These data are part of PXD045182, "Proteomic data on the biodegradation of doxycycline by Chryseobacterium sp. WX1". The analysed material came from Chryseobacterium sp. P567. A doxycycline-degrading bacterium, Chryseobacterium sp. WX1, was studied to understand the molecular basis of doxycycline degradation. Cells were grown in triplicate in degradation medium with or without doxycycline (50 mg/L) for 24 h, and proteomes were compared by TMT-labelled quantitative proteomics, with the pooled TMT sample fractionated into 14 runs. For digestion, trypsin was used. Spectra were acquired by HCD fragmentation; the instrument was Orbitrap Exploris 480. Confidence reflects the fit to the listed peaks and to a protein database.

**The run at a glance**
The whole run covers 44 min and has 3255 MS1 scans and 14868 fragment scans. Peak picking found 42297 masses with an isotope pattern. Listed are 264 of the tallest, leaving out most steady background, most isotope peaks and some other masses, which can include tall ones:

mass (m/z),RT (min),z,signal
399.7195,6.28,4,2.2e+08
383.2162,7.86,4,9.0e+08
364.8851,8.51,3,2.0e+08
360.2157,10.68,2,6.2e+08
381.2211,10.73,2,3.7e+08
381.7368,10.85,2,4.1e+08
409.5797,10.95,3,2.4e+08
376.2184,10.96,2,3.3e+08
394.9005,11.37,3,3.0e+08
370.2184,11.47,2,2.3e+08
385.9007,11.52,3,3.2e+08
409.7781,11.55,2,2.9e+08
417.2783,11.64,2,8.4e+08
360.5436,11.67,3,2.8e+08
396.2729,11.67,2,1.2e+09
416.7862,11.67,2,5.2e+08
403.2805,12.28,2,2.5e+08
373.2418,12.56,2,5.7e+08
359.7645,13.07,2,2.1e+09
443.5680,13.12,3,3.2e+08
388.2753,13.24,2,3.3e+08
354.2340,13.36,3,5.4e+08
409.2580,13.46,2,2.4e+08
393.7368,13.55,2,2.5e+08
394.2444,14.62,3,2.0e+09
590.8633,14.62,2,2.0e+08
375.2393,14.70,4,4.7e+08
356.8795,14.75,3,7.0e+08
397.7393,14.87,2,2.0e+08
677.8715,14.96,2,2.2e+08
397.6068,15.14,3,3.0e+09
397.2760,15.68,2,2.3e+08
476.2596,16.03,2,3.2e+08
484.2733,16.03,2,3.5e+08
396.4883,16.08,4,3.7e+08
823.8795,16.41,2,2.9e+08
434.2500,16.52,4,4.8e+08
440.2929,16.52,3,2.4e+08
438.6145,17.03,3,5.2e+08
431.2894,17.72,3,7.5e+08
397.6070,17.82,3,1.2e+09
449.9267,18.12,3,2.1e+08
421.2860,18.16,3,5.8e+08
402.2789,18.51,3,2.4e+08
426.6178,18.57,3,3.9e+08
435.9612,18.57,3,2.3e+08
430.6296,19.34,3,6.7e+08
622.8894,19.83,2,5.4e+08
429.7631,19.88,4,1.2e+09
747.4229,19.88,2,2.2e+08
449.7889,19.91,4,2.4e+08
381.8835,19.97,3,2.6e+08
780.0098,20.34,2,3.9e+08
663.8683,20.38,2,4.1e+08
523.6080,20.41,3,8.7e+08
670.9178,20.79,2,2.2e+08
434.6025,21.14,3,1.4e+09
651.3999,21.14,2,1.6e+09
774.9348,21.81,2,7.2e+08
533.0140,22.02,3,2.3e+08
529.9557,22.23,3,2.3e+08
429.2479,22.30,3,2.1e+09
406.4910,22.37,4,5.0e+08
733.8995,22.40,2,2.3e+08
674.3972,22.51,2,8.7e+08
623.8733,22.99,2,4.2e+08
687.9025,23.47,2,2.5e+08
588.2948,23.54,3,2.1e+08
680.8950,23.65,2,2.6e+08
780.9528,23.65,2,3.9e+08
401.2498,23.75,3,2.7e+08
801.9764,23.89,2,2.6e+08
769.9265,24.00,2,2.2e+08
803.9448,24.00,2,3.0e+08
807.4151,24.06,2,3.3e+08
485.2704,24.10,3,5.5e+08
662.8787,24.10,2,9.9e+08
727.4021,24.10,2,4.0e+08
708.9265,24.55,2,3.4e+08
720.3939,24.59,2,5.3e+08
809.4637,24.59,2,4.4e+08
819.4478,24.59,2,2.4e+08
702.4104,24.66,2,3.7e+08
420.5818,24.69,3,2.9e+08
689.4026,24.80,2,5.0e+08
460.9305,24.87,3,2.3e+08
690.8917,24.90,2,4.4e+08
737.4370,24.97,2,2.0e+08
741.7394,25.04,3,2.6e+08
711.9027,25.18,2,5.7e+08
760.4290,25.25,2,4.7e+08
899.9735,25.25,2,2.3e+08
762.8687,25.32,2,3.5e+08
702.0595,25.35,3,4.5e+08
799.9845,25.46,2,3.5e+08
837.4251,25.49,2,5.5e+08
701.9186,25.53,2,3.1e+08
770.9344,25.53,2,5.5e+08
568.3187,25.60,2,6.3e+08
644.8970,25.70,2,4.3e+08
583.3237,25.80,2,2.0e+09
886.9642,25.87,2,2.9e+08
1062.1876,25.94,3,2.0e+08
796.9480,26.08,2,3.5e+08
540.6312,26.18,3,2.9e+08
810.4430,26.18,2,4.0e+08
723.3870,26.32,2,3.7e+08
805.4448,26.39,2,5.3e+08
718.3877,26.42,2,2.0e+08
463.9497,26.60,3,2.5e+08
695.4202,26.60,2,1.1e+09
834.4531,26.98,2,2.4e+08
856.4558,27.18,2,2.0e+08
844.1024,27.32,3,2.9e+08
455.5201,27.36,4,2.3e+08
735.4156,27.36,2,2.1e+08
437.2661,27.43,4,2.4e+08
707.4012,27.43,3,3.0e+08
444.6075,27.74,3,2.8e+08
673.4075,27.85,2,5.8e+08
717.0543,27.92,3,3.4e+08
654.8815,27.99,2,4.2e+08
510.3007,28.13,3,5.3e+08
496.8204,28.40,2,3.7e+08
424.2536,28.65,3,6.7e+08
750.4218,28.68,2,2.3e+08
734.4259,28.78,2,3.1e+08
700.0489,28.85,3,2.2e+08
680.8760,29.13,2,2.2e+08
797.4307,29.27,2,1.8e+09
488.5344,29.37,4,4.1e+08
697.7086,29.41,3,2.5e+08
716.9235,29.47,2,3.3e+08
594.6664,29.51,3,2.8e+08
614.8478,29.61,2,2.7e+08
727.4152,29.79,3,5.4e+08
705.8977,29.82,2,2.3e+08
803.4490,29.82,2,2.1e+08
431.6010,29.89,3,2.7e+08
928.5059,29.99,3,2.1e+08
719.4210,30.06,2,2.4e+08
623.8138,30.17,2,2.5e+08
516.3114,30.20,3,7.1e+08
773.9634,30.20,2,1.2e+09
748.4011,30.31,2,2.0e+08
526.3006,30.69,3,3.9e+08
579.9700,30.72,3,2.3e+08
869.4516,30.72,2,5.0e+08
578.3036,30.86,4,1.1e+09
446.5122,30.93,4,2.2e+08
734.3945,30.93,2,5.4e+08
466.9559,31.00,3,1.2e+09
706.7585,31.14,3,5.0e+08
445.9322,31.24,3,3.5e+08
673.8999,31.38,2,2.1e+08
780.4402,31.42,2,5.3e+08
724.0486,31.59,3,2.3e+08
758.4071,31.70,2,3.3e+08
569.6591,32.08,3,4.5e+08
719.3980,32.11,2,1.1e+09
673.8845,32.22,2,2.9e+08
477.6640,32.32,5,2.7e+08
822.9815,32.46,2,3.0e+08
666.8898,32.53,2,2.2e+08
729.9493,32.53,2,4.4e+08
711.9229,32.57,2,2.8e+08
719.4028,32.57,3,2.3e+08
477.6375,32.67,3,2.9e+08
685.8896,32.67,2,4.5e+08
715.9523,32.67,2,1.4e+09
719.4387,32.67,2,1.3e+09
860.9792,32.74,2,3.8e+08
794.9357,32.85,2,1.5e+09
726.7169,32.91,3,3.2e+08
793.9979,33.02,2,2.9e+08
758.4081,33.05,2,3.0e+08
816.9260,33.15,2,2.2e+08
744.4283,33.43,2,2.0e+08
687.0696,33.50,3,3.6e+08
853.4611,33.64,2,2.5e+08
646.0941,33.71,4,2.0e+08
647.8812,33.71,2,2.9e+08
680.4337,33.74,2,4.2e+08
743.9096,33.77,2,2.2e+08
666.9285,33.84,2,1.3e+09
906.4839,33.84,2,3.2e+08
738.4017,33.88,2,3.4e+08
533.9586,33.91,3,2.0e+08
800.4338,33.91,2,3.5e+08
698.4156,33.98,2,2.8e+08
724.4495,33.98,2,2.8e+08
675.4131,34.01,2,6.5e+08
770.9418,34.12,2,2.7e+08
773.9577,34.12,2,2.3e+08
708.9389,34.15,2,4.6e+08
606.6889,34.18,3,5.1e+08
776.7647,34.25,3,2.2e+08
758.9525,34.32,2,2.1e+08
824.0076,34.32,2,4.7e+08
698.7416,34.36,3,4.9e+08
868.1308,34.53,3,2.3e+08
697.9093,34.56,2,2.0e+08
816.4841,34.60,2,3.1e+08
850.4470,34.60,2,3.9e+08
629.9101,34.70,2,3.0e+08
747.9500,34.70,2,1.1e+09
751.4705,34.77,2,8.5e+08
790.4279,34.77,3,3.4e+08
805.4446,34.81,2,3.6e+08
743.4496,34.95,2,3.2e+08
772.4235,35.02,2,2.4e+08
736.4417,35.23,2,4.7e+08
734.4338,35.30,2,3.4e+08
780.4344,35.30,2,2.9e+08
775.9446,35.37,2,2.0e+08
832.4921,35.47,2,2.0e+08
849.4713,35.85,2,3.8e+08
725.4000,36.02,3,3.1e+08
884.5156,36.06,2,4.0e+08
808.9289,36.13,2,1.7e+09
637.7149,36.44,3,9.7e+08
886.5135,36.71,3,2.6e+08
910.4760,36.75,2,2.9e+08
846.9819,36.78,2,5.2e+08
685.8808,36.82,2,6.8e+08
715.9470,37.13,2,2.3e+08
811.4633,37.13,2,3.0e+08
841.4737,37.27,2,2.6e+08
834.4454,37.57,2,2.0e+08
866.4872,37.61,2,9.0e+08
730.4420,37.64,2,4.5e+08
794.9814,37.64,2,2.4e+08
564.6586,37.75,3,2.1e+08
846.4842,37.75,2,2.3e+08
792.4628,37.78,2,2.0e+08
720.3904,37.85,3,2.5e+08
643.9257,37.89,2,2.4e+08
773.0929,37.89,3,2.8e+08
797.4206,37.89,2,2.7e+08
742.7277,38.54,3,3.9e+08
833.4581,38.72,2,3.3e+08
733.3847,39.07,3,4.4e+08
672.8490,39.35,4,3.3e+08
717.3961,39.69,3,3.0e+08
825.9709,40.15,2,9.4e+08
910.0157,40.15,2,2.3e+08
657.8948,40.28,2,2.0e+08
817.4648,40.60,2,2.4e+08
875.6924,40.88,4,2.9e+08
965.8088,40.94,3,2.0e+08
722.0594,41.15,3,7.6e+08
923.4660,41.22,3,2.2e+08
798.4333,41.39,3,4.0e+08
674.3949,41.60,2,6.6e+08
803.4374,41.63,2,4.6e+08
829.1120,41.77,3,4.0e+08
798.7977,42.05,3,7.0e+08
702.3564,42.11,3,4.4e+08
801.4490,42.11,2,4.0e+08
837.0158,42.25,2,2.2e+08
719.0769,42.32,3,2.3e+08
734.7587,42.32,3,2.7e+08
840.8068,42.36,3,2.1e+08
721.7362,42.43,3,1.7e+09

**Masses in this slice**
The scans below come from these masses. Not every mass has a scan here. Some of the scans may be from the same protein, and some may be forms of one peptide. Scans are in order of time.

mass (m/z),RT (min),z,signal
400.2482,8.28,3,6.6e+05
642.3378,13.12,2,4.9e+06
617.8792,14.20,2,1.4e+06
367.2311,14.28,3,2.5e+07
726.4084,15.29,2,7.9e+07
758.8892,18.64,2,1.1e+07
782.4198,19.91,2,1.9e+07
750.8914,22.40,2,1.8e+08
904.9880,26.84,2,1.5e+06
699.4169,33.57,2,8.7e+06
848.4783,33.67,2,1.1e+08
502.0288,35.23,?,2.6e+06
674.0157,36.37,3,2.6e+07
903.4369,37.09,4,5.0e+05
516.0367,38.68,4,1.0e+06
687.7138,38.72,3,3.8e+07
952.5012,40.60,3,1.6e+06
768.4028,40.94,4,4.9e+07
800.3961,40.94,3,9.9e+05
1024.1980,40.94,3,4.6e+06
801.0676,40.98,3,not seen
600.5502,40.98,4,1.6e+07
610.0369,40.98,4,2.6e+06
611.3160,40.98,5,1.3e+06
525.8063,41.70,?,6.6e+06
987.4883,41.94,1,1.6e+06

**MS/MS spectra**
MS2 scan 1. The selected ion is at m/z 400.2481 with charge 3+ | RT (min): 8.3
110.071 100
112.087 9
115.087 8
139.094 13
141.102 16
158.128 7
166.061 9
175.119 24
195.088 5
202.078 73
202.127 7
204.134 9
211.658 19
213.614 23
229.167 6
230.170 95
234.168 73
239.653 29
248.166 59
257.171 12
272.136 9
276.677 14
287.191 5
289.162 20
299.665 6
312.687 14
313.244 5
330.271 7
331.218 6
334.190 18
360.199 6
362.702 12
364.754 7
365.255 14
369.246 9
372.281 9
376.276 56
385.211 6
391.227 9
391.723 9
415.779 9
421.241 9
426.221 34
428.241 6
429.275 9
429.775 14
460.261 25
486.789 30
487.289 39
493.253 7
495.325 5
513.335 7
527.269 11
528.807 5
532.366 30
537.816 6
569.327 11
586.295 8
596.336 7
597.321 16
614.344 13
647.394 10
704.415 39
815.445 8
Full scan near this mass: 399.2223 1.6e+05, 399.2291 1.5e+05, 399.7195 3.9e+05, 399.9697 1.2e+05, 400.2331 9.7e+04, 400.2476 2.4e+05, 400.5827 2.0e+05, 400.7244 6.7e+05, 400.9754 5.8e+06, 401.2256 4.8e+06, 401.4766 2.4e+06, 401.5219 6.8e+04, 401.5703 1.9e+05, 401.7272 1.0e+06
Ions assigned: 376.276 is y1, 532.366 is y3, 647.394 is y4, 704.415 is y5, 421.241 is y6 2+, 495.325 is b2, 248.166 is b2 2+, 276.677 is b3 2+, 334.190 is b4 2+, 362.702 is b5 2+, 239.653 is b2-NH3 2+, 330.271 is a1, 110.071 is immonium H, 230.170 is cleaved tag
Best hit: K[TMT6plex]HGDGVK[TMT6plex] [more likely than not] or [TMT6plex]-KHGDGVK[TMT6plex] [less likely]
Same sequence; the site is what is uncertain.

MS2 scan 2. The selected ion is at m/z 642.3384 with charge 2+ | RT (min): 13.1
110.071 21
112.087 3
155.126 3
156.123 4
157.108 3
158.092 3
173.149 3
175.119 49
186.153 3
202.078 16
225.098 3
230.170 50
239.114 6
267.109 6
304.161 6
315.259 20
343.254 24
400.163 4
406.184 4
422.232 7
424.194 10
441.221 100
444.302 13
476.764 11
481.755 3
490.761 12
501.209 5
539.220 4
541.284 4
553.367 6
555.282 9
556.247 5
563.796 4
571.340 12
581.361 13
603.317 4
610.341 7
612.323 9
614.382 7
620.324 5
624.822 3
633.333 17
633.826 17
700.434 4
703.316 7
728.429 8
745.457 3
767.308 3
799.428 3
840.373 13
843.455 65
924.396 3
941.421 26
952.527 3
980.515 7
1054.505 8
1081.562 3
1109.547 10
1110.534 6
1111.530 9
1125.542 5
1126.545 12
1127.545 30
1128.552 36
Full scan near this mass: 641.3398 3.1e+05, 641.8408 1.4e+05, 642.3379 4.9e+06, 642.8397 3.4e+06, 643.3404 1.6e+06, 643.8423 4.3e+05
Ions assigned: 175.119 is y1, 304.161 is y2, 441.221 is y3, 556.247 is y4, 703.316 is y5, 840.373 is y6, 941.421 is y7, 343.254 is b1, 444.302 is b2, 581.361 is b3, 728.429 is b4, 843.455 is b5, 422.232 is b5 2+, 980.515 is b6, 490.761 is b6 2+, 555.282 is b7 2+, 157.108 is y1-H2O, 158.092 is y1-NH3, 424.194 is y3-NH3, 539.220 is y4-NH3, 924.396 is y7-NH3, 481.755 is b6-H2O 2+, 315.259 is a1, 553.367 is a3, 700.434 is a4, 633.333 is precursor-H2O 2+, 633.826 is precursor-NH3 2+, 239.114 is int(TH), 267.109 is int(HE), 400.163 is int(HFD), 501.209 is int(THFD), 110.071 is immonium H, 112.087 is immonium R-NH3, 230.170 is cleaved tag
Best hit: [TMT6plex]-ITHFDHER [almost certain]

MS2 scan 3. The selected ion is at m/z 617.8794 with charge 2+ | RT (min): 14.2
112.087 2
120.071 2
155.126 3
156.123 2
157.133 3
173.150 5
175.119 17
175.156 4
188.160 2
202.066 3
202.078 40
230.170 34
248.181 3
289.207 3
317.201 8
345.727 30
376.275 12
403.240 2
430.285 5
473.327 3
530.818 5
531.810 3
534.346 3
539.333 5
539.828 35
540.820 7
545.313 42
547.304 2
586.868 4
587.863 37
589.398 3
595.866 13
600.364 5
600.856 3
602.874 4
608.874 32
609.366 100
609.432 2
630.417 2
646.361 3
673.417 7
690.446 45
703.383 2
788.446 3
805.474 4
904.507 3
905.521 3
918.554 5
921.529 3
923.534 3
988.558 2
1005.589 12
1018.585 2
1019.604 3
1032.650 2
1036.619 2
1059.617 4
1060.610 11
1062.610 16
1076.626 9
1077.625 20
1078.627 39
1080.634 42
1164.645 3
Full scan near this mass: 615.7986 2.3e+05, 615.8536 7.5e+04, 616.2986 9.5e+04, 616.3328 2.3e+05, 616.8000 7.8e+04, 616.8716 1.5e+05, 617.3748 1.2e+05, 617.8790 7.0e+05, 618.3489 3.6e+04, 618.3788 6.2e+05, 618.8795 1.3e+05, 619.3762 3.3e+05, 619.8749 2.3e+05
Ions assigned: 175.119 is y1, 589.398 is y3, 690.446 is y4, 345.727 is y4 2+, 805.474 is y5, 403.240 is y5 2+, 918.554 is y6, 317.201 is b1, 430.285 is b2, 545.313 is b3, 646.361 is b4, 703.383 is b5, 530.818 is b6 2+, 673.417 is y4-NH3, 788.446 is y5-NH3, 289.207 is a1, 608.874 is precursor-H2O 2+, 609.366 is precursor-NH3 2+, 112.087 is immonium R-NH3, 230.170 is cleaved tag
Best hit: [TMT6plex]-SLDTGK[TMT6plex]R [more likely than not]

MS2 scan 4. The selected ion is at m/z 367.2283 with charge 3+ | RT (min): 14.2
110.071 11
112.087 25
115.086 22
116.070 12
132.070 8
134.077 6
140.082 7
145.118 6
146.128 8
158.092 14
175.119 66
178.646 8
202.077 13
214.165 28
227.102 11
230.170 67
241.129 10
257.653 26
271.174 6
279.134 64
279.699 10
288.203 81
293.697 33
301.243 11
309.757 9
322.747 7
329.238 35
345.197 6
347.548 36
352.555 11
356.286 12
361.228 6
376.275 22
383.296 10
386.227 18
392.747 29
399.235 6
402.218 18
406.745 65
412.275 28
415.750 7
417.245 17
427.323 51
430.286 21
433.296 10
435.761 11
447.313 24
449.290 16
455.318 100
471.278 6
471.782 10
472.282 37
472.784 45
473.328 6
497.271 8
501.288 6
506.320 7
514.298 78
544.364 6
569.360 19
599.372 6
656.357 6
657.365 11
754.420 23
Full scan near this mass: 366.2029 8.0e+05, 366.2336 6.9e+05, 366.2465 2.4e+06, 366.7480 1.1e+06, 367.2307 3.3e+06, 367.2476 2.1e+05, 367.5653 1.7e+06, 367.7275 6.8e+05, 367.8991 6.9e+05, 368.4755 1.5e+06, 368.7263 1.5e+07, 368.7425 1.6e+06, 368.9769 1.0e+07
Ions assigned: 175.119 is y1, 288.203 is y2, 417.245 is y3, 514.298 is y4, 257.653 is y4 2+, 386.227 is y6 2+, 329.238 is b1, 430.286 is b2, 293.697 is b3 2+, 406.745 is b5 2+, 158.092 is y1-NH3, 271.174 is y2-NH3, 399.235 is y3-H2O, 497.271 is y4-NH3, 754.420 is y6-NH3, 412.275 is b2-H2O, 569.360 is b3-NH3, 301.243 is a1, 361.228 is precursor-H2O 3+, 112.087 is immonium R-NH3, 230.170 is cleaved tag
Best hit: [TMT6plex]-VTRPEIR [highly likely]

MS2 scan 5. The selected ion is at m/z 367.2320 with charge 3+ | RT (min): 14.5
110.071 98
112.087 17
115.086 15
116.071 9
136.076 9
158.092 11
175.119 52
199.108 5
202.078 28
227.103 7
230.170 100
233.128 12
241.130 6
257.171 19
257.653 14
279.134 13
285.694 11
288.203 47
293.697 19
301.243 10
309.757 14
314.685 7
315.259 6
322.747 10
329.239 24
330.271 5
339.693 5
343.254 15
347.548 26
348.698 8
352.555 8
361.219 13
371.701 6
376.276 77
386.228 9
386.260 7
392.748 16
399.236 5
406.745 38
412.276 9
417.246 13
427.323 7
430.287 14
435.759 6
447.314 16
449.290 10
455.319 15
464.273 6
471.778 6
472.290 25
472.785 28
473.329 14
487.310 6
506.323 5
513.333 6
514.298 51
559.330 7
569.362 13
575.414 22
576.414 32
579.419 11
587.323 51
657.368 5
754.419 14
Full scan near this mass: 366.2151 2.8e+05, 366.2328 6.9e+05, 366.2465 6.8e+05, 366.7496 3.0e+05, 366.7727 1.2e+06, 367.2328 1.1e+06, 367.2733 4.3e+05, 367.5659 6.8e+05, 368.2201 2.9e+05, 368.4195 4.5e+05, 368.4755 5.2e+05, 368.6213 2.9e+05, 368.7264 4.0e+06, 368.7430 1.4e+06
Same precursor as scan 4 and at about the same time. The peaks in common include scan 4's b3 2+, b5 2+, y1, y2, y3, y4, y4 2+ and y6 2+.
Ions assigned: 175.119 is y1, 288.203 is y2, 417.246 is y3, 514.298 is y4, 257.653 is y4 2+, 386.228 is y6 2+, 329.239 is b1, 430.287 is b2, 293.697 is b3 2+, 406.745 is b5 2+, 158.092 is y1-NH3, 399.236 is y3-H2O, 754.419 is y6-NH3, 412.276 is b2-H2O, 569.362 is b3-NH3, 301.243 is a1, 112.087 is immonium R-NH3, 230.170 is cleaved tag
Best hit: [TMT6plex]-VTRPEIR [almost certain]

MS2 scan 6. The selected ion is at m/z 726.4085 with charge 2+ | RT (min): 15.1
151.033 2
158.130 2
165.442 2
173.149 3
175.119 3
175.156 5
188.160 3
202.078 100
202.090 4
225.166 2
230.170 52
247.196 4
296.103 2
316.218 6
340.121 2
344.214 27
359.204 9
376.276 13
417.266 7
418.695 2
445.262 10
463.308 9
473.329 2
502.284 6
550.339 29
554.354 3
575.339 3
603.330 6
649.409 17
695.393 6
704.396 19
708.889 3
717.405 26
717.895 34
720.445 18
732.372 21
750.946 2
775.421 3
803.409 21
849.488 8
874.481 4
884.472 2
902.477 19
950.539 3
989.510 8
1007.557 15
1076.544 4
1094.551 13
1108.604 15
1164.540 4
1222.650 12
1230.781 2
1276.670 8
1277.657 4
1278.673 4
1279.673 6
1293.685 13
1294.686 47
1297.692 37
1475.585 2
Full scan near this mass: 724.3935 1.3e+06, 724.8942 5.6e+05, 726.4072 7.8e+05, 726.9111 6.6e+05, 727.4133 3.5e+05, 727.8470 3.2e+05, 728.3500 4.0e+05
Ions assigned: 376.276 is y1, 463.308 is y2, 550.339 is y3, 649.409 is y4, 720.445 is y5, 849.488 is y6, 950.539 is y7, 1007.557 is y8, 1108.604 is y9, 344.214 is b1, 445.262 is b2, 502.284 is b3, 603.330 is b4, 732.372 is b5, 803.409 is b6, 902.477 is b7, 989.510 is b8, 1076.544 is b9, 884.472 is b7-H2O, 316.218 is a1, 417.266 is a2, 575.339 is a4, 874.481 is a7, 717.405 is precursor-H2O 2+, 717.895 is precursor-NH3 2+, 230.170 is cleaved tag
Best hit: [TMT6plex]-NTGTEAVSSK[TMT6plex] [almost certain]

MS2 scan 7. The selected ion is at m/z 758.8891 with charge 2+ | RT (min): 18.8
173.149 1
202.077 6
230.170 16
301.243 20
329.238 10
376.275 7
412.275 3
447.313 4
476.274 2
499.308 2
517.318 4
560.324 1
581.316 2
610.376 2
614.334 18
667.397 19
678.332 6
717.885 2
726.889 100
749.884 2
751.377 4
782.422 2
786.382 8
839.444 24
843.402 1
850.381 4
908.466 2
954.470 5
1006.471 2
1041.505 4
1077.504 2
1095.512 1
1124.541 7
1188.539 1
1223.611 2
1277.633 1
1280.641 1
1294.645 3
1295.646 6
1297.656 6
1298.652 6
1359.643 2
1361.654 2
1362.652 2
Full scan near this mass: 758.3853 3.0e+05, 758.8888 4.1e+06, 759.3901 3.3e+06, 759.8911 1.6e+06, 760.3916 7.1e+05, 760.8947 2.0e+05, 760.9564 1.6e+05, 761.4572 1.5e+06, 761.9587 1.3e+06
Ions assigned: 376.275 is y1, 447.313 is y2, 610.376 is y3, 667.397 is y4, 782.422 is y5, 839.444 is y6, 954.470 is y7, 1041.505 is y8, 1188.539 is y9, 329.238 is b1, 476.274 is b2, 678.332 is b4, 850.381 is b6, 1124.541 is y9-CH4SO, 412.275 is b2-CH4SO, 499.308 is b3-CH4SO, 614.334 is b4-CH4SO, 786.382 is b6-CH4SO, 843.402 is b7-CH4SO, 1006.471 is b8-CH4SO, 1077.504 is b9-CH4SO, 301.243 is a1, 726.889 is precursor-CH4SO 2+, 749.884 is precursor-H2O 2+, 230.170 is cleaved tag
Best hit: [TMT6plex]-VM[Oxidation]SN[Deamidated]GN[Deamidated]GYAK[TMT6plex] [almost certain]

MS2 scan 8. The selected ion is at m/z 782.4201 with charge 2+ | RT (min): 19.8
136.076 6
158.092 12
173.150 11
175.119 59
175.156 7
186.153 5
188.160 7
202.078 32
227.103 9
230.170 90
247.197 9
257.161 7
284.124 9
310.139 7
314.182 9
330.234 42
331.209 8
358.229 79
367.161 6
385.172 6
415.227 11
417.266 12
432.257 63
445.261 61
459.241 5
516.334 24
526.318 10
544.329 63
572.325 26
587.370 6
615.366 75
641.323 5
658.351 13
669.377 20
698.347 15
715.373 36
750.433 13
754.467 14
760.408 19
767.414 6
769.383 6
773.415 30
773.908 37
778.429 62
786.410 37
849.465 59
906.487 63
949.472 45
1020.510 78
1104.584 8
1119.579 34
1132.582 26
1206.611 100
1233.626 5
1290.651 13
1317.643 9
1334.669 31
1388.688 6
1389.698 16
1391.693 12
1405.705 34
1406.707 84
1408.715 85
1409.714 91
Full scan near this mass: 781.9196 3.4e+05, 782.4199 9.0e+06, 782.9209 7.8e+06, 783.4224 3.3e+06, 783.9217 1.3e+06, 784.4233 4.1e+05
Ions assigned: 175.119 is y1, 331.209 is y3, 432.257 is y4, 658.351 is y6, 715.373 is y7, 786.410 is y8, 949.472 is y9, 1020.510 is y10, 1119.579 is y11, 1206.611 is y12, 358.229 is b1, 445.261 is b2, 544.329 is b3, 615.366 is b4, 778.429 is b5, 849.465 is b6, 906.487 is b7, 1132.582 is b9, 1233.626 is b10, 1290.651 is b11, 158.092 is y1-NH3, 257.161 is y2-NH3, 314.182 is y3-NH3, 415.227 is y4-NH3, 641.323 is y6-NH3, 698.347 is y7-NH3, 769.383 is y8-NH3, 526.318 is b3-H2O, 330.234 is a1, 417.266 is a2, 516.334 is a3, 587.370 is a4, 750.433 is a5, 1104.584 is a9, 773.415 is precursor-H2O 2+, 773.908 is precursor-NH3 2+, 227.103 is int(PE), 284.124 is int(GPE), 385.172 is int(GPET), 136.076 is immonium Y, 230.170 is cleaved tag
Best hit: [TMT6plex]-QSVAYAGPETGVR [almost certain]

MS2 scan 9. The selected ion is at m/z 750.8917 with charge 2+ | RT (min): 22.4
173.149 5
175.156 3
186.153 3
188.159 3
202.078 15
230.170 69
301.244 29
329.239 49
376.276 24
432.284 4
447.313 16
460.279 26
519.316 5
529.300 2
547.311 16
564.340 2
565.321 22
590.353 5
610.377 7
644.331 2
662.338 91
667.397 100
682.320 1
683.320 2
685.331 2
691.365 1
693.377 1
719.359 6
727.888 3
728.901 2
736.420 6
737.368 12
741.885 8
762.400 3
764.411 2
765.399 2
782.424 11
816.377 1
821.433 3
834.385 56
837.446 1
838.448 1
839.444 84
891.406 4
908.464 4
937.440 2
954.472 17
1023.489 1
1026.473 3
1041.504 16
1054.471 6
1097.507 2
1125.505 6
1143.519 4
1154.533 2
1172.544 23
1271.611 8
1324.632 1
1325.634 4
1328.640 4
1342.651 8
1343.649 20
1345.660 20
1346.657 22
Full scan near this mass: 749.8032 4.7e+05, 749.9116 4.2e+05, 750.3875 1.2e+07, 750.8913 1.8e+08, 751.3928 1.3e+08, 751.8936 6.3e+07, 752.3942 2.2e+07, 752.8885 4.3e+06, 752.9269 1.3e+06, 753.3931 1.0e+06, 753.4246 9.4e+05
Relative to scan 7, the neutral mass is about 15.99 Da lighter. Shared peaks include that scan's y1, y2, y3, y4, y5, y6, y7 and y8. Shifted by that mass: scan 7's b2 to 460.279, b4 to 662.338, b6 to 834.385, y9 to 1172.544.
Ions assigned: 376.276 is y1, 447.313 is y2, 610.377 is y3, 667.397 is y4, 782.424 is y5, 839.444 is y6, 954.472 is y7, 1041.504 is y8, 1172.544 is y9, 329.239 is b1, 460.279 is b2, 547.311 is b3, 662.338 is b4, 719.359 is b5, 834.385 is b6, 891.406 is b7, 1054.471 is b8, 1125.505 is b9, 765.399 is y5-NH3, 937.440 is y7-NH3, 1023.489 is y8-H2O, 1154.533 is y9-H2O, 529.300 is b3-H2O, 644.331 is b4-H2O, 816.377 is b6-H2O, 301.244 is a1, 432.284 is a2, 519.316 is a3, 691.365 is a5, 1026.473 is a8, 1097.507 is a9, 741.885 is precursor-H2O 2+, 230.170 is cleaved tag
Best hit: [TMT6plex]-VMSN[Deamidated]GN[Deamidated]GYAK[TMT6plex] [almost certain]

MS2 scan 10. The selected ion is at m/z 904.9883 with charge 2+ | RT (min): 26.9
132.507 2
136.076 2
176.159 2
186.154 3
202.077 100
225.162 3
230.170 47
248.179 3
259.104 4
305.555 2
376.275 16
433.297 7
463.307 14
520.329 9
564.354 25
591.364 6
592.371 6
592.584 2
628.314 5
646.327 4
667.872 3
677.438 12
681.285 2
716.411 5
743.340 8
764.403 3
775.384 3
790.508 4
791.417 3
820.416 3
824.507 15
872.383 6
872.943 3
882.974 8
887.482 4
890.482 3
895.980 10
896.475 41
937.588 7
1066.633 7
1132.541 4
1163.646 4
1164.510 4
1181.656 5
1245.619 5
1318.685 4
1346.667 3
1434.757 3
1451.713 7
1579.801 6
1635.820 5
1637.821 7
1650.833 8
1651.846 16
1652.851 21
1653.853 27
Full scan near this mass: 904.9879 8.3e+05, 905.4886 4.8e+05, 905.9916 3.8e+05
Ions assigned: 376.275 is y1, 463.307 is y2, 564.354 is y3, 677.438 is y4, 824.507 is y5, 937.588 is y6, 1066.633 is y7, 1181.656 is y8, 259.104 is b3, 628.314 is b6, 743.340 is b7, 872.383 is b8, 1132.541 is b10, 1245.619 is b11, 1346.667 is b12, 1163.646 is y8-H2O, 895.980 is precursor-H2O 2+, 896.475 is precursor-NH3 2+, 230.170 is cleaved tag
Best hit: NSGVNRDELFITSK[TMT6plex] [almost certain]

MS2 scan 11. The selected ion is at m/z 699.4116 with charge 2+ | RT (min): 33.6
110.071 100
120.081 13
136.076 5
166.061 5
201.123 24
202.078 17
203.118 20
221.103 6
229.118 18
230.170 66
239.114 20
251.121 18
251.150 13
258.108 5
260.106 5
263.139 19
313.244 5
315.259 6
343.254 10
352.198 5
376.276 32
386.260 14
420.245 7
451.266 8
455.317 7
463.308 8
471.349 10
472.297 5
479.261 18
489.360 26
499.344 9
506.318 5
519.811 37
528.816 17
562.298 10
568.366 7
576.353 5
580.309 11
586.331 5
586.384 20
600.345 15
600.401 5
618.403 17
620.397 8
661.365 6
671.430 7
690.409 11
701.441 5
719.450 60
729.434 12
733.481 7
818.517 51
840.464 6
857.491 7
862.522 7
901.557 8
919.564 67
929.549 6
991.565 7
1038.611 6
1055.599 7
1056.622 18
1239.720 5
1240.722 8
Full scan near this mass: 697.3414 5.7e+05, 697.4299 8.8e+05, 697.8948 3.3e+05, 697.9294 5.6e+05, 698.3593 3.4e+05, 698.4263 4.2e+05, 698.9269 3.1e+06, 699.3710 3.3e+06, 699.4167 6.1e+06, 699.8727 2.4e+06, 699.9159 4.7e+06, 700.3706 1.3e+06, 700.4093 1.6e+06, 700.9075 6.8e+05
Ions assigned: 376.276 is y1, 489.360 is y2, 618.403 is y3, 719.450 is y4, 818.517 is y5, 919.564 is y6, 1056.622 is y7, 528.816 is y7 2+, 229.118 is b2, 479.261 is b4, 580.309 is b5, 471.349 is y2-H2O, 701.441 is y4-H2O, 901.557 is y6-H2O, 1038.611 is y7-H2O, 519.811 is y7-H2O 2+, 576.353 is y8-H2O 2+, 562.298 is b5-H2O, 661.365 is b6-H2O, 201.123 is a2, 451.266 is a4, 690.409 is precursor-H2O 2+, 221.103 is int(HT-H2O), 239.114 is int(HT), 251.150 is int(IH), 352.198 is int(IHT), 110.071 is immonium H, 230.170 is cleaved tag
Best hit: DIIHTVTELK[TMT6plex] [almost certain]

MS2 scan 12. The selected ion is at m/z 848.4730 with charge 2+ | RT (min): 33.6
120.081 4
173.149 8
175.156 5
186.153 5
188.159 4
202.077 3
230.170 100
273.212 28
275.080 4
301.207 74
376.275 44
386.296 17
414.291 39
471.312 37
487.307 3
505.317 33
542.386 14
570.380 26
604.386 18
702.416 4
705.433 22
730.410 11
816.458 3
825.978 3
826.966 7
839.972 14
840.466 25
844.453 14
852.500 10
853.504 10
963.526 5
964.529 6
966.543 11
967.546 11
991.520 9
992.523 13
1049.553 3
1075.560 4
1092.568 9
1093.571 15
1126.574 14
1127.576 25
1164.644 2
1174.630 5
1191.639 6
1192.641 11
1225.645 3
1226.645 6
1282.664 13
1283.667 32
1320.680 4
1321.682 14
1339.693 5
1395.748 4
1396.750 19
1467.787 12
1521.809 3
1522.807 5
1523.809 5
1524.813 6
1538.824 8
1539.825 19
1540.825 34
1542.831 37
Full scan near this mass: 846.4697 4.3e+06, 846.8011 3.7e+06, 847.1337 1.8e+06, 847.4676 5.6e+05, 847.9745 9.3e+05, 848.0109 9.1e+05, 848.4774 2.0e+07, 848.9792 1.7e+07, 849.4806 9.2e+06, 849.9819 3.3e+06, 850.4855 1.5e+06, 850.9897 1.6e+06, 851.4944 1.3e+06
Ions assigned: 376.275 is y1, 505.317 is y2, 604.386 is y3, 705.433 is y4, 852.500 is y5, 966.543 is y6, 1126.574 is y7, 1225.645 is y8, 1282.664 is y9, 1395.748 is y10, 301.207 is b1, 414.291 is b2, 471.312 is b3, 570.380 is b4, 730.410 is b5, 844.453 is b6, 991.520 is b7, 1092.568 is b8, 1191.639 is b9, 1320.680 is b10, 487.307 is y2-H2O, 273.212 is a1, 386.296 is a2, 542.386 is a4, 702.416 is a5, 816.458 is a6, 963.526 is a7, 275.080 is int(C[Carbamidomethyl]N), 120.081 is immonium F, 230.170 is cleaved tag, 853.504 is y5 isotope, 964.529 is a7 isotope, 967.546 is y6 isotope
Best hit: [TMT6plex]-AIGVC[Carbamidomethyl]NFTVEK[TMT6plex] [highly likely]

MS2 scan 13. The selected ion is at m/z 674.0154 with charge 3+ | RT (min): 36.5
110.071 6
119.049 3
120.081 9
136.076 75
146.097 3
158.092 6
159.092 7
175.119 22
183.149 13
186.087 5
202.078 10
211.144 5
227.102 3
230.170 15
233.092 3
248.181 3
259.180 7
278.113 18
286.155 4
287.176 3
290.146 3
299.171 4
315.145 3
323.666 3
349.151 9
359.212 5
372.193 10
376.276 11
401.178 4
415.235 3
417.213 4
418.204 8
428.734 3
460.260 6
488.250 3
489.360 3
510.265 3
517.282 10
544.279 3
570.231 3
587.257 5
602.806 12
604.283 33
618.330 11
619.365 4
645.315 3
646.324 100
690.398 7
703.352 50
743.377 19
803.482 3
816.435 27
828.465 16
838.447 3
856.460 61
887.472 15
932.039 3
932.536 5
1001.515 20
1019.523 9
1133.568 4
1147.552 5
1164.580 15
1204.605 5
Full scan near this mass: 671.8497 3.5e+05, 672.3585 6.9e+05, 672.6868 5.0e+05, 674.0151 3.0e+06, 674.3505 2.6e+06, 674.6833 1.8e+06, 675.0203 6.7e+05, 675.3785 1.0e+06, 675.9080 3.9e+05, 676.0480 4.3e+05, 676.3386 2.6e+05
Ions assigned: 175.119 is y1, 290.146 is y2, 418.204 is y3, 604.283 is y4, 703.352 is y5, 816.435 is y6, 887.472 is y7, 1001.515 is y8, 1164.580 is y9, 359.212 is b1, 460.260 is b2, 517.282 is b3, 646.324 is b4, 743.377 is b5, 856.460 is b6, 1019.523 is b7, 1133.568 is b8, 1204.605 is b9, 158.092 is y1-NH3, 401.178 is y3-NH3, 587.257 is y4-NH3, 1147.552 is y9-NH3, 838.447 is b6-H2O, 618.330 is a4, 828.465 is a6, 183.149 is int(PI-CO), 186.087 is int(NA), 211.144 is int(PI), 227.102 is int(EP), 278.113 is int(YN), 286.155 is int(VW), 299.171 is int(NAI), 315.145 is int(WQ), 349.151 is int(YNA), 488.250 is int(PIYN), 136.076 is immonium Y, 159.092 is immonium W, 230.170 is cleaved tag
Best hit: [TMT6plex]-ETGEPIYNAIVWQDR [almost certain]

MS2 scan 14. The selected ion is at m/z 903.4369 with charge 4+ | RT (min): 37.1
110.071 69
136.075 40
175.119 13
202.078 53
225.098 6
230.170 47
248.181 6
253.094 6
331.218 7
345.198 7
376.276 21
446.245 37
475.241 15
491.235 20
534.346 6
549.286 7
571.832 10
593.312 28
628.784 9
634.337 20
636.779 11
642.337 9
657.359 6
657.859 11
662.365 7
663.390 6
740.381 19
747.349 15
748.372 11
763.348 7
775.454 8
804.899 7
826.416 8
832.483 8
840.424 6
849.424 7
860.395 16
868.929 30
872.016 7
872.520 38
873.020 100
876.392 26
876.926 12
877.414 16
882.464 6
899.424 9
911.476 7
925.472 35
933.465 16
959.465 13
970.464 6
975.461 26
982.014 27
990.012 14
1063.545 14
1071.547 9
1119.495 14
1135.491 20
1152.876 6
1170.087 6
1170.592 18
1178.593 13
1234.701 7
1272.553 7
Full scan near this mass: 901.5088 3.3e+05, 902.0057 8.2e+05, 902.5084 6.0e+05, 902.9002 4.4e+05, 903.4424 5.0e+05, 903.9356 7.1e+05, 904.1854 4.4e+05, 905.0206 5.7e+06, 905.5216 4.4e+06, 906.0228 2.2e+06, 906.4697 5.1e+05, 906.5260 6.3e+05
Ions assigned: 175.119 is y1, 475.241 is y3, 860.395 is y7, 959.465 is y8, 1119.495 is y9, 628.784 is y10 2+, 747.349 is b4, 634.337 is b6 2+, 110.071 is immonium H, 136.075 is immonium Y, 230.170 is cleaved tag
Best hit: [TMT6plex]-WESDYK[TMT6plex]PEEAGLLYVDHC[Carbamidomethyl]VGNVDWNR via the M+1 peak [highly likely]

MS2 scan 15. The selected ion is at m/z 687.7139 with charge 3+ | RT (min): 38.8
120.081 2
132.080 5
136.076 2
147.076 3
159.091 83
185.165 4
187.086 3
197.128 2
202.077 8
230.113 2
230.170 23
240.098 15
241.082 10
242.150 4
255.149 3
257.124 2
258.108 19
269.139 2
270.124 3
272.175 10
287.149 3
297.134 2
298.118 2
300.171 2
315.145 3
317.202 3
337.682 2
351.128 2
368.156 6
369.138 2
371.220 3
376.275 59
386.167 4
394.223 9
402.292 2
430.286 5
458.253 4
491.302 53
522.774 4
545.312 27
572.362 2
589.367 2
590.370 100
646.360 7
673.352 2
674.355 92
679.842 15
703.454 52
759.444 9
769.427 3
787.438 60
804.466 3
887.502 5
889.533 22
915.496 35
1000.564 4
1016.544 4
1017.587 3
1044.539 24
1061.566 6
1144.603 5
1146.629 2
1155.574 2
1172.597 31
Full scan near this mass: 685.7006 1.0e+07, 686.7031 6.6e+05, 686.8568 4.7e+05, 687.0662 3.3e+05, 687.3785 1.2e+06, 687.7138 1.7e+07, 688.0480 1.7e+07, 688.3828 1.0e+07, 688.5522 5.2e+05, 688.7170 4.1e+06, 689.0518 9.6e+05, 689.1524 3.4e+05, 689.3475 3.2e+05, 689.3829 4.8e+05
Ions assigned: 376.275 is y1, 491.302 is y2, 590.370 is y3, 703.454 is y4, 889.533 is y5, 1017.587 is y6, 1146.629 is y7, 317.202 is b1, 430.286 is b2, 545.312 is b3, 674.355 is b4, 787.438 is b5, 915.496 is b6, 1044.539 is b7, 1172.597 is b8, 572.362 is y3-H2O, 1000.564 is y6-NH3, 769.427 is b5-H2O, 1155.574 is b8-NH3, 402.292 is a2, 646.360 is a4, 759.444 is a5, 887.502 is a6, 1016.544 is a7, 1144.603 is a8, 230.113 is int(QE-CO), 240.098 is int(QE-H2O), 242.150 is int(IQ), 258.108 is int(QE), 272.175 is int(WI-CO), 287.149 is int(QW-CO), 300.171 is int(WI), 315.145 is int(QW), 368.156 is int(QEQ-H2O), 386.167 is int(QEQ), 159.091 is immonium W, 230.170 is cleaved tag
Best hit: [TMT6plex]-SIDEIQEQWIVDK[TMT6plex] [almost certain]

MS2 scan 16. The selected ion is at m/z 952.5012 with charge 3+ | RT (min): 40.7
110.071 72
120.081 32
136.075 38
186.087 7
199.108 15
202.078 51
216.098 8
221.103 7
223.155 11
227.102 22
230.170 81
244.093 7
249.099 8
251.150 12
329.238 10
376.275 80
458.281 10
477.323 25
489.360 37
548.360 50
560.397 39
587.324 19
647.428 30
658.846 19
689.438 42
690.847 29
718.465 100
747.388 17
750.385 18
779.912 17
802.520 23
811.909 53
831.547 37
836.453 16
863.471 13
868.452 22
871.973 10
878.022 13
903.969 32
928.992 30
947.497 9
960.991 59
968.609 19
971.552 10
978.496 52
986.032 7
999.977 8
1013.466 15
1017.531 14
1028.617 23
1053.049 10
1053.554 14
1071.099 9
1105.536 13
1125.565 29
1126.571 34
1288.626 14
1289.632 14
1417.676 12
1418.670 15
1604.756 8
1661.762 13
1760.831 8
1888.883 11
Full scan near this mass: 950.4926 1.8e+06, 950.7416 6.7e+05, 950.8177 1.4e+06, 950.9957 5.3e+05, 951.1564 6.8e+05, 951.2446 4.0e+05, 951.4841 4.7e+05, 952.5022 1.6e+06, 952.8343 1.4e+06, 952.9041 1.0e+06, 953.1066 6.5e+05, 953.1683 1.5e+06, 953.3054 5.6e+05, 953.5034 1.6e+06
Ions assigned: 376.275 is y1, 477.323 is y2, 548.360 is y3, 647.428 is y4, 718.465 is y5, 831.547 is y6, 968.609 is y7, 1053.554 is y17 2+, 329.238 is b1, 458.281 is b2, 587.324 is b3, 750.385 is b4, 863.471 is b5, 978.496 is b6, 1125.565 is b7, 1288.626 is b8, 1417.676 is b9, 1126.571 is y18-NH3 2+, 223.155 is int(HI-CO), 244.093 is int(GEG), 251.150 is int(HI), 110.071 is immonium H, 120.081 is immonium F, 136.075 is immonium Y, 230.170 is cleaved tag, 1289.632 is b8 isotope, 1418.670 is b9 isotope
Best hit: [TMT6plex]-VEEYLDFYEGEGVQHIAVATK[TMT6plex] [almost certain]

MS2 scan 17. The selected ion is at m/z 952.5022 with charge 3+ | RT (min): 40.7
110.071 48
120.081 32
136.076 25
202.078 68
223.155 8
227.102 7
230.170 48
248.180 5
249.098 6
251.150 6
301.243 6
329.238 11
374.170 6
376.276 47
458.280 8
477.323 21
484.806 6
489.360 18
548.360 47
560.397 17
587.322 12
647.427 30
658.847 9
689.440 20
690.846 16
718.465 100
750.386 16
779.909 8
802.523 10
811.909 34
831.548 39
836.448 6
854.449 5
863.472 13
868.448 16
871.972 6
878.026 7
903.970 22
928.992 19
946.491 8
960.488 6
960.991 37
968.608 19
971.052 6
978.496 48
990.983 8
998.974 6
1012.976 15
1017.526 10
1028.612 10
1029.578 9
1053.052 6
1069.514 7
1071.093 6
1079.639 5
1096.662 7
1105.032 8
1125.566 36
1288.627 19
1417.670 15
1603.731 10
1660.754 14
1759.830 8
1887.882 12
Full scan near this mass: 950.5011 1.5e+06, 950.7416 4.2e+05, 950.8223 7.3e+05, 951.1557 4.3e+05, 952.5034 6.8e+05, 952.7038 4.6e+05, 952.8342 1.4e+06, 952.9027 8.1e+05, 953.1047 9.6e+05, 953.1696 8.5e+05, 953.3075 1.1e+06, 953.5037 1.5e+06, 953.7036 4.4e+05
The same precursor as scan 16 and at about the same time. Recurring here: scan 16's b9, y1, y2, y3, y4, y5, y6 and y7.
Ions assigned: 376.276 is y1, 477.323 is y2, 548.360 is y3, 647.427 is y4, 718.465 is y5, 831.548 is y6, 968.608 is y7, 484.806 is y7 2+, 1096.662 is y8, 329.238 is b1, 458.280 is b2, 587.322 is b3, 750.386 is b4, 863.472 is b5, 978.496 is b6, 1125.566 is b7, 1288.627 is b8, 1417.670 is b9, 1603.731 is b11, 1660.754 is b12, 1759.830 is b13, 1887.882 is b14, 1012.976 is b15 2+, 1069.514 is b16 2+, 1105.032 is b17 2+, 1079.639 is y8-NH3, 960.488 is b6-H2O, 301.243 is a1, 946.491 is precursor-H2O 3+, 223.155 is int(HI-CO), 251.150 is int(HI), 110.071 is immonium H, 120.081 is immonium F, 136.076 is immonium Y, 230.170 is cleaved tag
Best hit: [TMT6plex]-VEEYLDFYEGEGVQHIAVATK[TMT6plex] [almost certain]

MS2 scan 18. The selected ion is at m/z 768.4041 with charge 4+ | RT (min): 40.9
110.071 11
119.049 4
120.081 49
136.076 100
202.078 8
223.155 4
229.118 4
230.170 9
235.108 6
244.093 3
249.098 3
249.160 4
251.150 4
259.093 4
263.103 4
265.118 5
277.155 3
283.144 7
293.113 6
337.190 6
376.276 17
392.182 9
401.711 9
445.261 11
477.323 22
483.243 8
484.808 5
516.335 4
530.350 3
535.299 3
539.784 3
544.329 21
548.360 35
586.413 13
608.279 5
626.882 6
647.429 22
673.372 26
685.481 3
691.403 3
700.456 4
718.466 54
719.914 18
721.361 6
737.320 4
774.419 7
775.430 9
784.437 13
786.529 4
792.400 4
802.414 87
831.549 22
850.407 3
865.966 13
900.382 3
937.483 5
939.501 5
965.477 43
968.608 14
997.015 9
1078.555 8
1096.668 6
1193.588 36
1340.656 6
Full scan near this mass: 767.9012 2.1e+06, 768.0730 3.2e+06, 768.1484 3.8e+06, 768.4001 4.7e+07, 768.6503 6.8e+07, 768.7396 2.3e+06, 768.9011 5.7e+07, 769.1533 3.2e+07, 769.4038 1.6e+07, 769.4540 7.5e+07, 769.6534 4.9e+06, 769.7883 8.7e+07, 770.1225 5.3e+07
Compared with scan 17, the neutral mass is about 215.10 Da heavier. The peaks in common include scan 17's y2, y3, y4, y5, y6, y7, y7 2+ and y8. Shifted by that mass: that scan's b1 to 544.329 (b3 here), b2 to 673.372 (b4 here), b3 to 802.414 (b5 here), b4 to 965.477 (b6 here), b5 to 1078.555 (b7 here).
Ions assigned: 376.276 is y1, 477.323 is y2, 548.360 is y3, 647.429 is y4, 718.466 is y5, 831.549 is y6, 968.608 is y7, 484.808 is y7 2+, 1096.668 is y8, 626.882 is y10 2+, 691.403 is y11 2+, 719.914 is y12 2+, 784.437 is y13 2+, 865.966 is y14 2+, 939.501 is y15 2+, 997.015 is y16 2+, 445.261 is b2, 544.329 is b3, 673.372 is b4, 802.414 is b5, 965.477 is b6, 1078.555 is b7, 1193.588 is b8, 1340.656 is b9, 530.350 is y3-H2O, 700.456 is y5-H2O, 775.430 is y13-H2O 2+, 516.335 is a3, 774.419 is a5, 937.483 is a6, 223.155 is int(HI-CO), 229.118 is int(VE), 235.108 is int(DF-CO), 244.093 is int(GEG), 249.160 is int(YL-CO), 251.150 is int(HI), 259.093 is int(EE), 263.103 is int(DF), 265.118 is int(EY-CO), 277.155 is int(YL), 293.113 is int(EY), 392.182 is int(YLD), 110.071 is immonium H, 120.081 is immonium F, 136.076 is immonium Y, 230.170 is cleaved tag
Best hit: [TMT6plex]-SQVEEYLDFYEGEGVQHIAVATK[TMT6plex] [highly likely]

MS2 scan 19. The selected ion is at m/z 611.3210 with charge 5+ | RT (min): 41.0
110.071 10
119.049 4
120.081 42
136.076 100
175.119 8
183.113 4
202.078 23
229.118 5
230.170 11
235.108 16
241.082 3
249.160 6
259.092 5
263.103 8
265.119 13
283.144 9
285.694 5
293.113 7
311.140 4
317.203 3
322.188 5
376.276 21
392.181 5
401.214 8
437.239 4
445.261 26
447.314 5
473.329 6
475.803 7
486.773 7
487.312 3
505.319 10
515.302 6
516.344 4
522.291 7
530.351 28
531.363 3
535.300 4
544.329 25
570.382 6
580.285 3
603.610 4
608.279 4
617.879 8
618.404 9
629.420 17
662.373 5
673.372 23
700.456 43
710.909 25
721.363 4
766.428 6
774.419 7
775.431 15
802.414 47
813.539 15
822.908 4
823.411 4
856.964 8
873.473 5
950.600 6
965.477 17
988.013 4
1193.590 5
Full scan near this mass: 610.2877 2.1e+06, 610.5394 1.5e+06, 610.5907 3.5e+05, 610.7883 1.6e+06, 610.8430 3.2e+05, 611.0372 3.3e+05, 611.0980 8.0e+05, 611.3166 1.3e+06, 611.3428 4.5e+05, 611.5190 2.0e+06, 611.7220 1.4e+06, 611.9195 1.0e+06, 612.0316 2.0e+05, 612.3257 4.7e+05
Relative to scan 18, this peptide measures about 18.02 Da lighter. The peaks in common include that scan's b2, b3, b4, b5, b6, b8 and y1. Moved by the same mass: that scan's y3 to 530.351, y4 to 629.420, y5 to 700.456, y6 to 813.539, y7 to 950.600.
Ions assigned: 376.276 is y1, 530.351 is y3, 629.420 is y4, 700.456 is y5, 813.539 is y6, 950.600 is y7, 475.803 is y7 2+, 617.879 is y10 2+, 710.909 is y12 2+, 775.431 is y13 2+, 856.964 is y14 2+, 988.013 is y16 2+, 317.203 is b1, 445.261 is b2, 544.329 is b3, 673.372 is b4, 802.414 is b5, 965.477 is b6, 1193.590 is b8, 766.428 is y13-H2O 2+, 774.419 is a5, 229.118 is int(VE), 235.108 is int(DF-CO), 241.082 is int(EE-H2O), 259.092 is int(EE), 263.103 is int(DF), 265.119 is int(EY-CO), 283.144 is int(FY-CO), 293.113 is int(EY), 311.140 is int(FY), 322.188 is int(HIA), 392.181 is int(YLD), 110.071 is immonium H, 120.081 is immonium F, 136.076 is immonium Y, 230.170 is cleaved tag
Best hit: [TMT6plex]-SQVEEYLDFYEGEGVQHIAVAT[Dehydrated]K[TMT6plex] [highly likely]

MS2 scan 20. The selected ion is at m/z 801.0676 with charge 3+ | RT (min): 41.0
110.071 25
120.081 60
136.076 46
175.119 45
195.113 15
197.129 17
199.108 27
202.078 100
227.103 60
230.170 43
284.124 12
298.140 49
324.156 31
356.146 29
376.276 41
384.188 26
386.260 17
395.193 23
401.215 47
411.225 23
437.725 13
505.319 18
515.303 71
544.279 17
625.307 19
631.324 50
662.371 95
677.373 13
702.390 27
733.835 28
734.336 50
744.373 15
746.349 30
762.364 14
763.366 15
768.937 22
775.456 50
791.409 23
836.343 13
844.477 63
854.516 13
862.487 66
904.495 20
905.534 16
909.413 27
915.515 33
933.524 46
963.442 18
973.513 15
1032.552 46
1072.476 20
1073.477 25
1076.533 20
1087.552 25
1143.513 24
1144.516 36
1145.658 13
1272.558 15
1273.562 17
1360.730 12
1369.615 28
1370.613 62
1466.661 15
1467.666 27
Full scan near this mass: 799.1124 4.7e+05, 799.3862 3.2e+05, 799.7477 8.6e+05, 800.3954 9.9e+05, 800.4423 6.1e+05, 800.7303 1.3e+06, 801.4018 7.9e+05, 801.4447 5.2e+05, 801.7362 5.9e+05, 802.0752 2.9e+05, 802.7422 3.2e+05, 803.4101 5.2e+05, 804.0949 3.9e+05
Ions assigned: 175.119 is y1, 401.215 is y3, 631.324 is y5, 746.349 is y6, 909.413 is y7, 1072.476 is y8, 1143.513 is y9, 1272.558 is y10, 1369.615 is y11, 1466.661 is y12, 733.835 is y12 2+, 386.260 is b2, 515.303 is b3, 662.371 is b4, 775.456 is b5, 862.487 is b6, 933.524 is b7, 384.188 is y3-NH3, 844.477 is b6-H2O, 915.515 is b7-H2O, 905.534 is a7, 195.113 is int(PP), 197.129 is int(VP), 199.108 is int(PE-CO), 227.103 is int(PE), 298.140 is int(PEA), 324.156 is int(PPE), 395.193 is int(APPE), 120.081 is immonium F, 136.076 is immonium Y, 230.170 is cleaved tag, 734.336 is y12 2+ isotope, 1073.477 is y8 isotope, 1144.516 is y9 isotope, 1273.562 is y10 isotope, 1370.613 is y11 isotope, 1467.666 is y12 isotope
Best hit: [TMT6plex]-GVEFLSAPPEAYYDMVPER via the M+2 peak [almost certain]

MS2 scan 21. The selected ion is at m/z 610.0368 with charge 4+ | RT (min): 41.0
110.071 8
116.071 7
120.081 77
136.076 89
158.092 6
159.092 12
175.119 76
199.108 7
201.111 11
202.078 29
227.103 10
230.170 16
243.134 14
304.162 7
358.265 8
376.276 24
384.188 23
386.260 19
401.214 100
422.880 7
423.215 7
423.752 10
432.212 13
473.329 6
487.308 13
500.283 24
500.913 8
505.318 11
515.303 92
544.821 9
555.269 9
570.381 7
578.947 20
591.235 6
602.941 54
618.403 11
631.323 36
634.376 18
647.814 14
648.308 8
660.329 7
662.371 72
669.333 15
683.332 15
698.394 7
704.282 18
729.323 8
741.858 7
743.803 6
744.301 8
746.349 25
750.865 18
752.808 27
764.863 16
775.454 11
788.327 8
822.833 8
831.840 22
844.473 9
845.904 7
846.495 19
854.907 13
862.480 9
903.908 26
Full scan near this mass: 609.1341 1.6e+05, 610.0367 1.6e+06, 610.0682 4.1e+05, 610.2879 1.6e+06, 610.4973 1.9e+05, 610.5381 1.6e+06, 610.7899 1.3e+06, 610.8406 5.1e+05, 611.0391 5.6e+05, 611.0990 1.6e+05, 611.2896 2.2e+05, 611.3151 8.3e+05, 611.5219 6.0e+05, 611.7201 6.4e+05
Ions assigned: 175.119 is y1, 304.162 is y2, 401.214 is y3, 201.111 is y3 2+, 500.283 is y4, 631.323 is y5, 746.349 is y6, 704.282 is y11 2+, 752.808 is y12 2+, 788.327 is y13 2+, 831.840 is y14 2+, 386.260 is b2, 515.303 is b3, 662.371 is b4, 775.454 is b5, 862.480 is b6, 158.092 is y1-NH3, 384.188 is y3-NH3, 729.323 is y6-NH3, 743.803 is y12-H2O 2+, 744.301 is y12-NH3 2+, 822.833 is y14-H2O 2+, 844.473 is b6-H2O, 358.265 is a2, 487.308 is a3, 634.376 is a4, 199.108 is int(PE-CO), 227.103 is int(PE), 120.081 is immonium F, 136.076 is immonium Y, 230.170 is cleaved tag
Best hit: [TMT6plex]-GVEFLSAPPEAYYDMVPER with a calcium ion in place of two protons (+37.947 Da) (unlocalised) [highly likely]

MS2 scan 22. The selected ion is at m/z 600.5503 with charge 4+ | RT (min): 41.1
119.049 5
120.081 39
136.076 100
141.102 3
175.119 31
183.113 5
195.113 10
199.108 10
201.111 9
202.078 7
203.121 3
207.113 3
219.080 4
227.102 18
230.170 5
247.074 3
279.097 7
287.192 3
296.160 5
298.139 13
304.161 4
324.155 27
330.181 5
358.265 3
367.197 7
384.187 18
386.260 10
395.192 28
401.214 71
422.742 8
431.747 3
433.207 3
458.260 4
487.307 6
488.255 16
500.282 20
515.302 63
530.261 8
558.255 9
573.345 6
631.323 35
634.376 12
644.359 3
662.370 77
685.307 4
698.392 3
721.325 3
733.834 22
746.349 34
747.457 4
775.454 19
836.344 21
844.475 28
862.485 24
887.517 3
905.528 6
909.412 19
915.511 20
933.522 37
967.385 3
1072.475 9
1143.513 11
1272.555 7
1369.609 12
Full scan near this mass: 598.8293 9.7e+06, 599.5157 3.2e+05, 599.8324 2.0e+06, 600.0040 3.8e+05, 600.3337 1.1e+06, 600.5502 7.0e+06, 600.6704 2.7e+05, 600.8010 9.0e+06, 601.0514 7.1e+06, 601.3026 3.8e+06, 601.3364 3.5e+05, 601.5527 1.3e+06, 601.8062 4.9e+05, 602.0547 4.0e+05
Compared with scan 21, this peptide measures about 37.95 Da lighter. Recurring here: scan 21's b6, y1, y2, y3, y3 2+, y4, y5 and y6. Moved by the same mass, divided by the ion's charge: that scan's y11 2+ to 685.307, y12 2+ to 733.834.
Ions assigned: 175.119 is y1, 304.161 is y2, 401.214 is y3, 201.111 is y3 2+, 500.282 is y4, 631.323 is y5, 746.349 is y6, 909.412 is y7, 1072.475 is y8, 1143.513 is y9, 1272.555 is y10, 1369.609 is y11, 685.307 is y11 2+, 733.834 is y12 2+, 287.192 is b1, 386.260 is b2, 515.302 is b3, 662.370 is b4, 775.454 is b5, 862.485 is b6, 933.522 is b7, 384.187 is y3-NH3, 644.359 is b4-H2O, 844.475 is b6-H2O, 915.511 is b7-H2O, 358.265 is a2, 487.307 is a3, 634.376 is a4, 747.457 is a5, 905.528 is a7, 195.113 is int(PP), 199.108 is int(PE-CO), 219.080 is int(DM-CO), 227.102 is int(PE), 247.074 is int(DM), 279.097 is int(YD), 298.139 is int(PEA), 324.155 is int(PPE), 395.192 is int(APPE), 558.255 is int(PPEAY), 120.081 is immonium F, 136.076 is immonium Y, 230.170 is cleaved tag
Best hit: [TMT6plex]-GVEFLSAPPEAYYDMVPER [almost certain]

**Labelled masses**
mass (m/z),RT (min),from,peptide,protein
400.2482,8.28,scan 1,K[TMT6plex]HGDGVK[TMT6plex] (site uncertain),hppD
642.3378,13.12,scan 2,[TMT6plex]-ITHFDHER,Catalase (A0A411DMR4)
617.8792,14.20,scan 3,[TMT6plex]-SLDTGK[TMT6plex]R (uncertain),"Aldo/keto reductase (A0A411DNB4), if the peptide is right"
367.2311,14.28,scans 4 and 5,[TMT6plex]-VTRPEIR,Catalase (A0A411DMR4)
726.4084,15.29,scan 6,[TMT6plex]-NTGTEAVSSK[TMT6plex],glpK
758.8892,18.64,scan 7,[TMT6plex]-VM[Oxidation]SN[Deamidated]GN[Deamidated]GYAK[TMT6plex],hppD
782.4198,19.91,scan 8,[TMT6plex]-QSVAYAGPETGVR,hppD
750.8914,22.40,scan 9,[TMT6plex]-VMSN[Deamidated]GN[Deamidated]GYAK[TMT6plex],hppD
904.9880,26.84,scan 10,NSGVNRDELFITSK[TMT6plex],Aldo/keto reductase (A0A411DNB4)
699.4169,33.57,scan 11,DIIHTVTELK[TMT6plex],hppD
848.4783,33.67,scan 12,[TMT6plex]-AIGVC[Carbamidomethyl]NFTVEK[TMT6plex],Aldo/keto reductase (A0A411DNB4)
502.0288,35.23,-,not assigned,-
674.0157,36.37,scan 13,[TMT6plex]-ETGEPIYNAIVWQDR,glpK
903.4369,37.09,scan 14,[TMT6plex]-WESDYK[TMT6plex]PEEAGLLYVDHC[Carbamidomethyl]VGNVDWNR via the M+1 peak,hppD
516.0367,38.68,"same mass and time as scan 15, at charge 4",[TMT6plex]-SIDEIQEQWIVDK[TMT6plex],glpK
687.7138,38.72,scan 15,[TMT6plex]-SIDEIQEQWIVDK[TMT6plex],glpK
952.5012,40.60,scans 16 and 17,[TMT6plex]-VEEYLDFYEGEGVQHIAVATK[TMT6plex],hppD
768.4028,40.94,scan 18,[TMT6plex]-SQVEEYLDFYEGEGVQHIAVATK[TMT6plex],hppD
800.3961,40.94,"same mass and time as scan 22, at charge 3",[TMT6plex]-GVEFLSAPPEAYYDMVPER,hppD
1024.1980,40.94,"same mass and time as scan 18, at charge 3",[TMT6plex]-SQVEEYLDFYEGEGVQHIAVATK[TMT6plex],hppD
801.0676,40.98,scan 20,[TMT6plex]-GVEFLSAPPEAYYDMVPER via the M+2 peak,hppD
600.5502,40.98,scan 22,[TMT6plex]-GVEFLSAPPEAYYDMVPER,hppD
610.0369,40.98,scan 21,"[TMT6plex]-GVEFLSAPPEAYYDMVPER, carrying a calcium ion in place of two protons (+37.947 Da) at an undetermined site",hppD
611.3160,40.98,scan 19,[TMT6plex]-SQVEEYLDFYEGEGVQHIAVAT[Dehydrated]K[TMT6plex],hppD
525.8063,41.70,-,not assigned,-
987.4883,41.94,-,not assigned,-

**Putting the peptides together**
- Scans 1, 7, 8, 9, 11, 14, 16, 17, 18, 19, 20, 21 and 22: 8 peptides of 4-hydroxyphenylpyruvate dioxygenase (hppD, A0A411DQ73, Chryseobacterium indologenes). These scans cover residues 46-58, 90-96, 165-190, 226-235, 248-280 and 283-301 of its 376 residues.
- Scans 2, 4 and 5: 2 peptides of Catalase (EU348_10760, A0A411DMR4, Chryseobacterium indologenes). These scans cover residues 61-68 and 479-485 of its 712 residues.
- Scans 6, 13 and 15: 3 peptides of Glycerol kinase (glpK, A0A411DNH5, Chryseobacterium indologenes). These scans cover residues 92-106, 273-282 and 455-467 of its 498 residues.
- Scans 10 and 12: 2 peptides of Aldo/keto reductase (EU348_11610, A0A411DNB4, Chryseobacterium indologenes). These scans cover residues 69-82 and 139-149 of its 291 residues. Scan 3 may belong here too.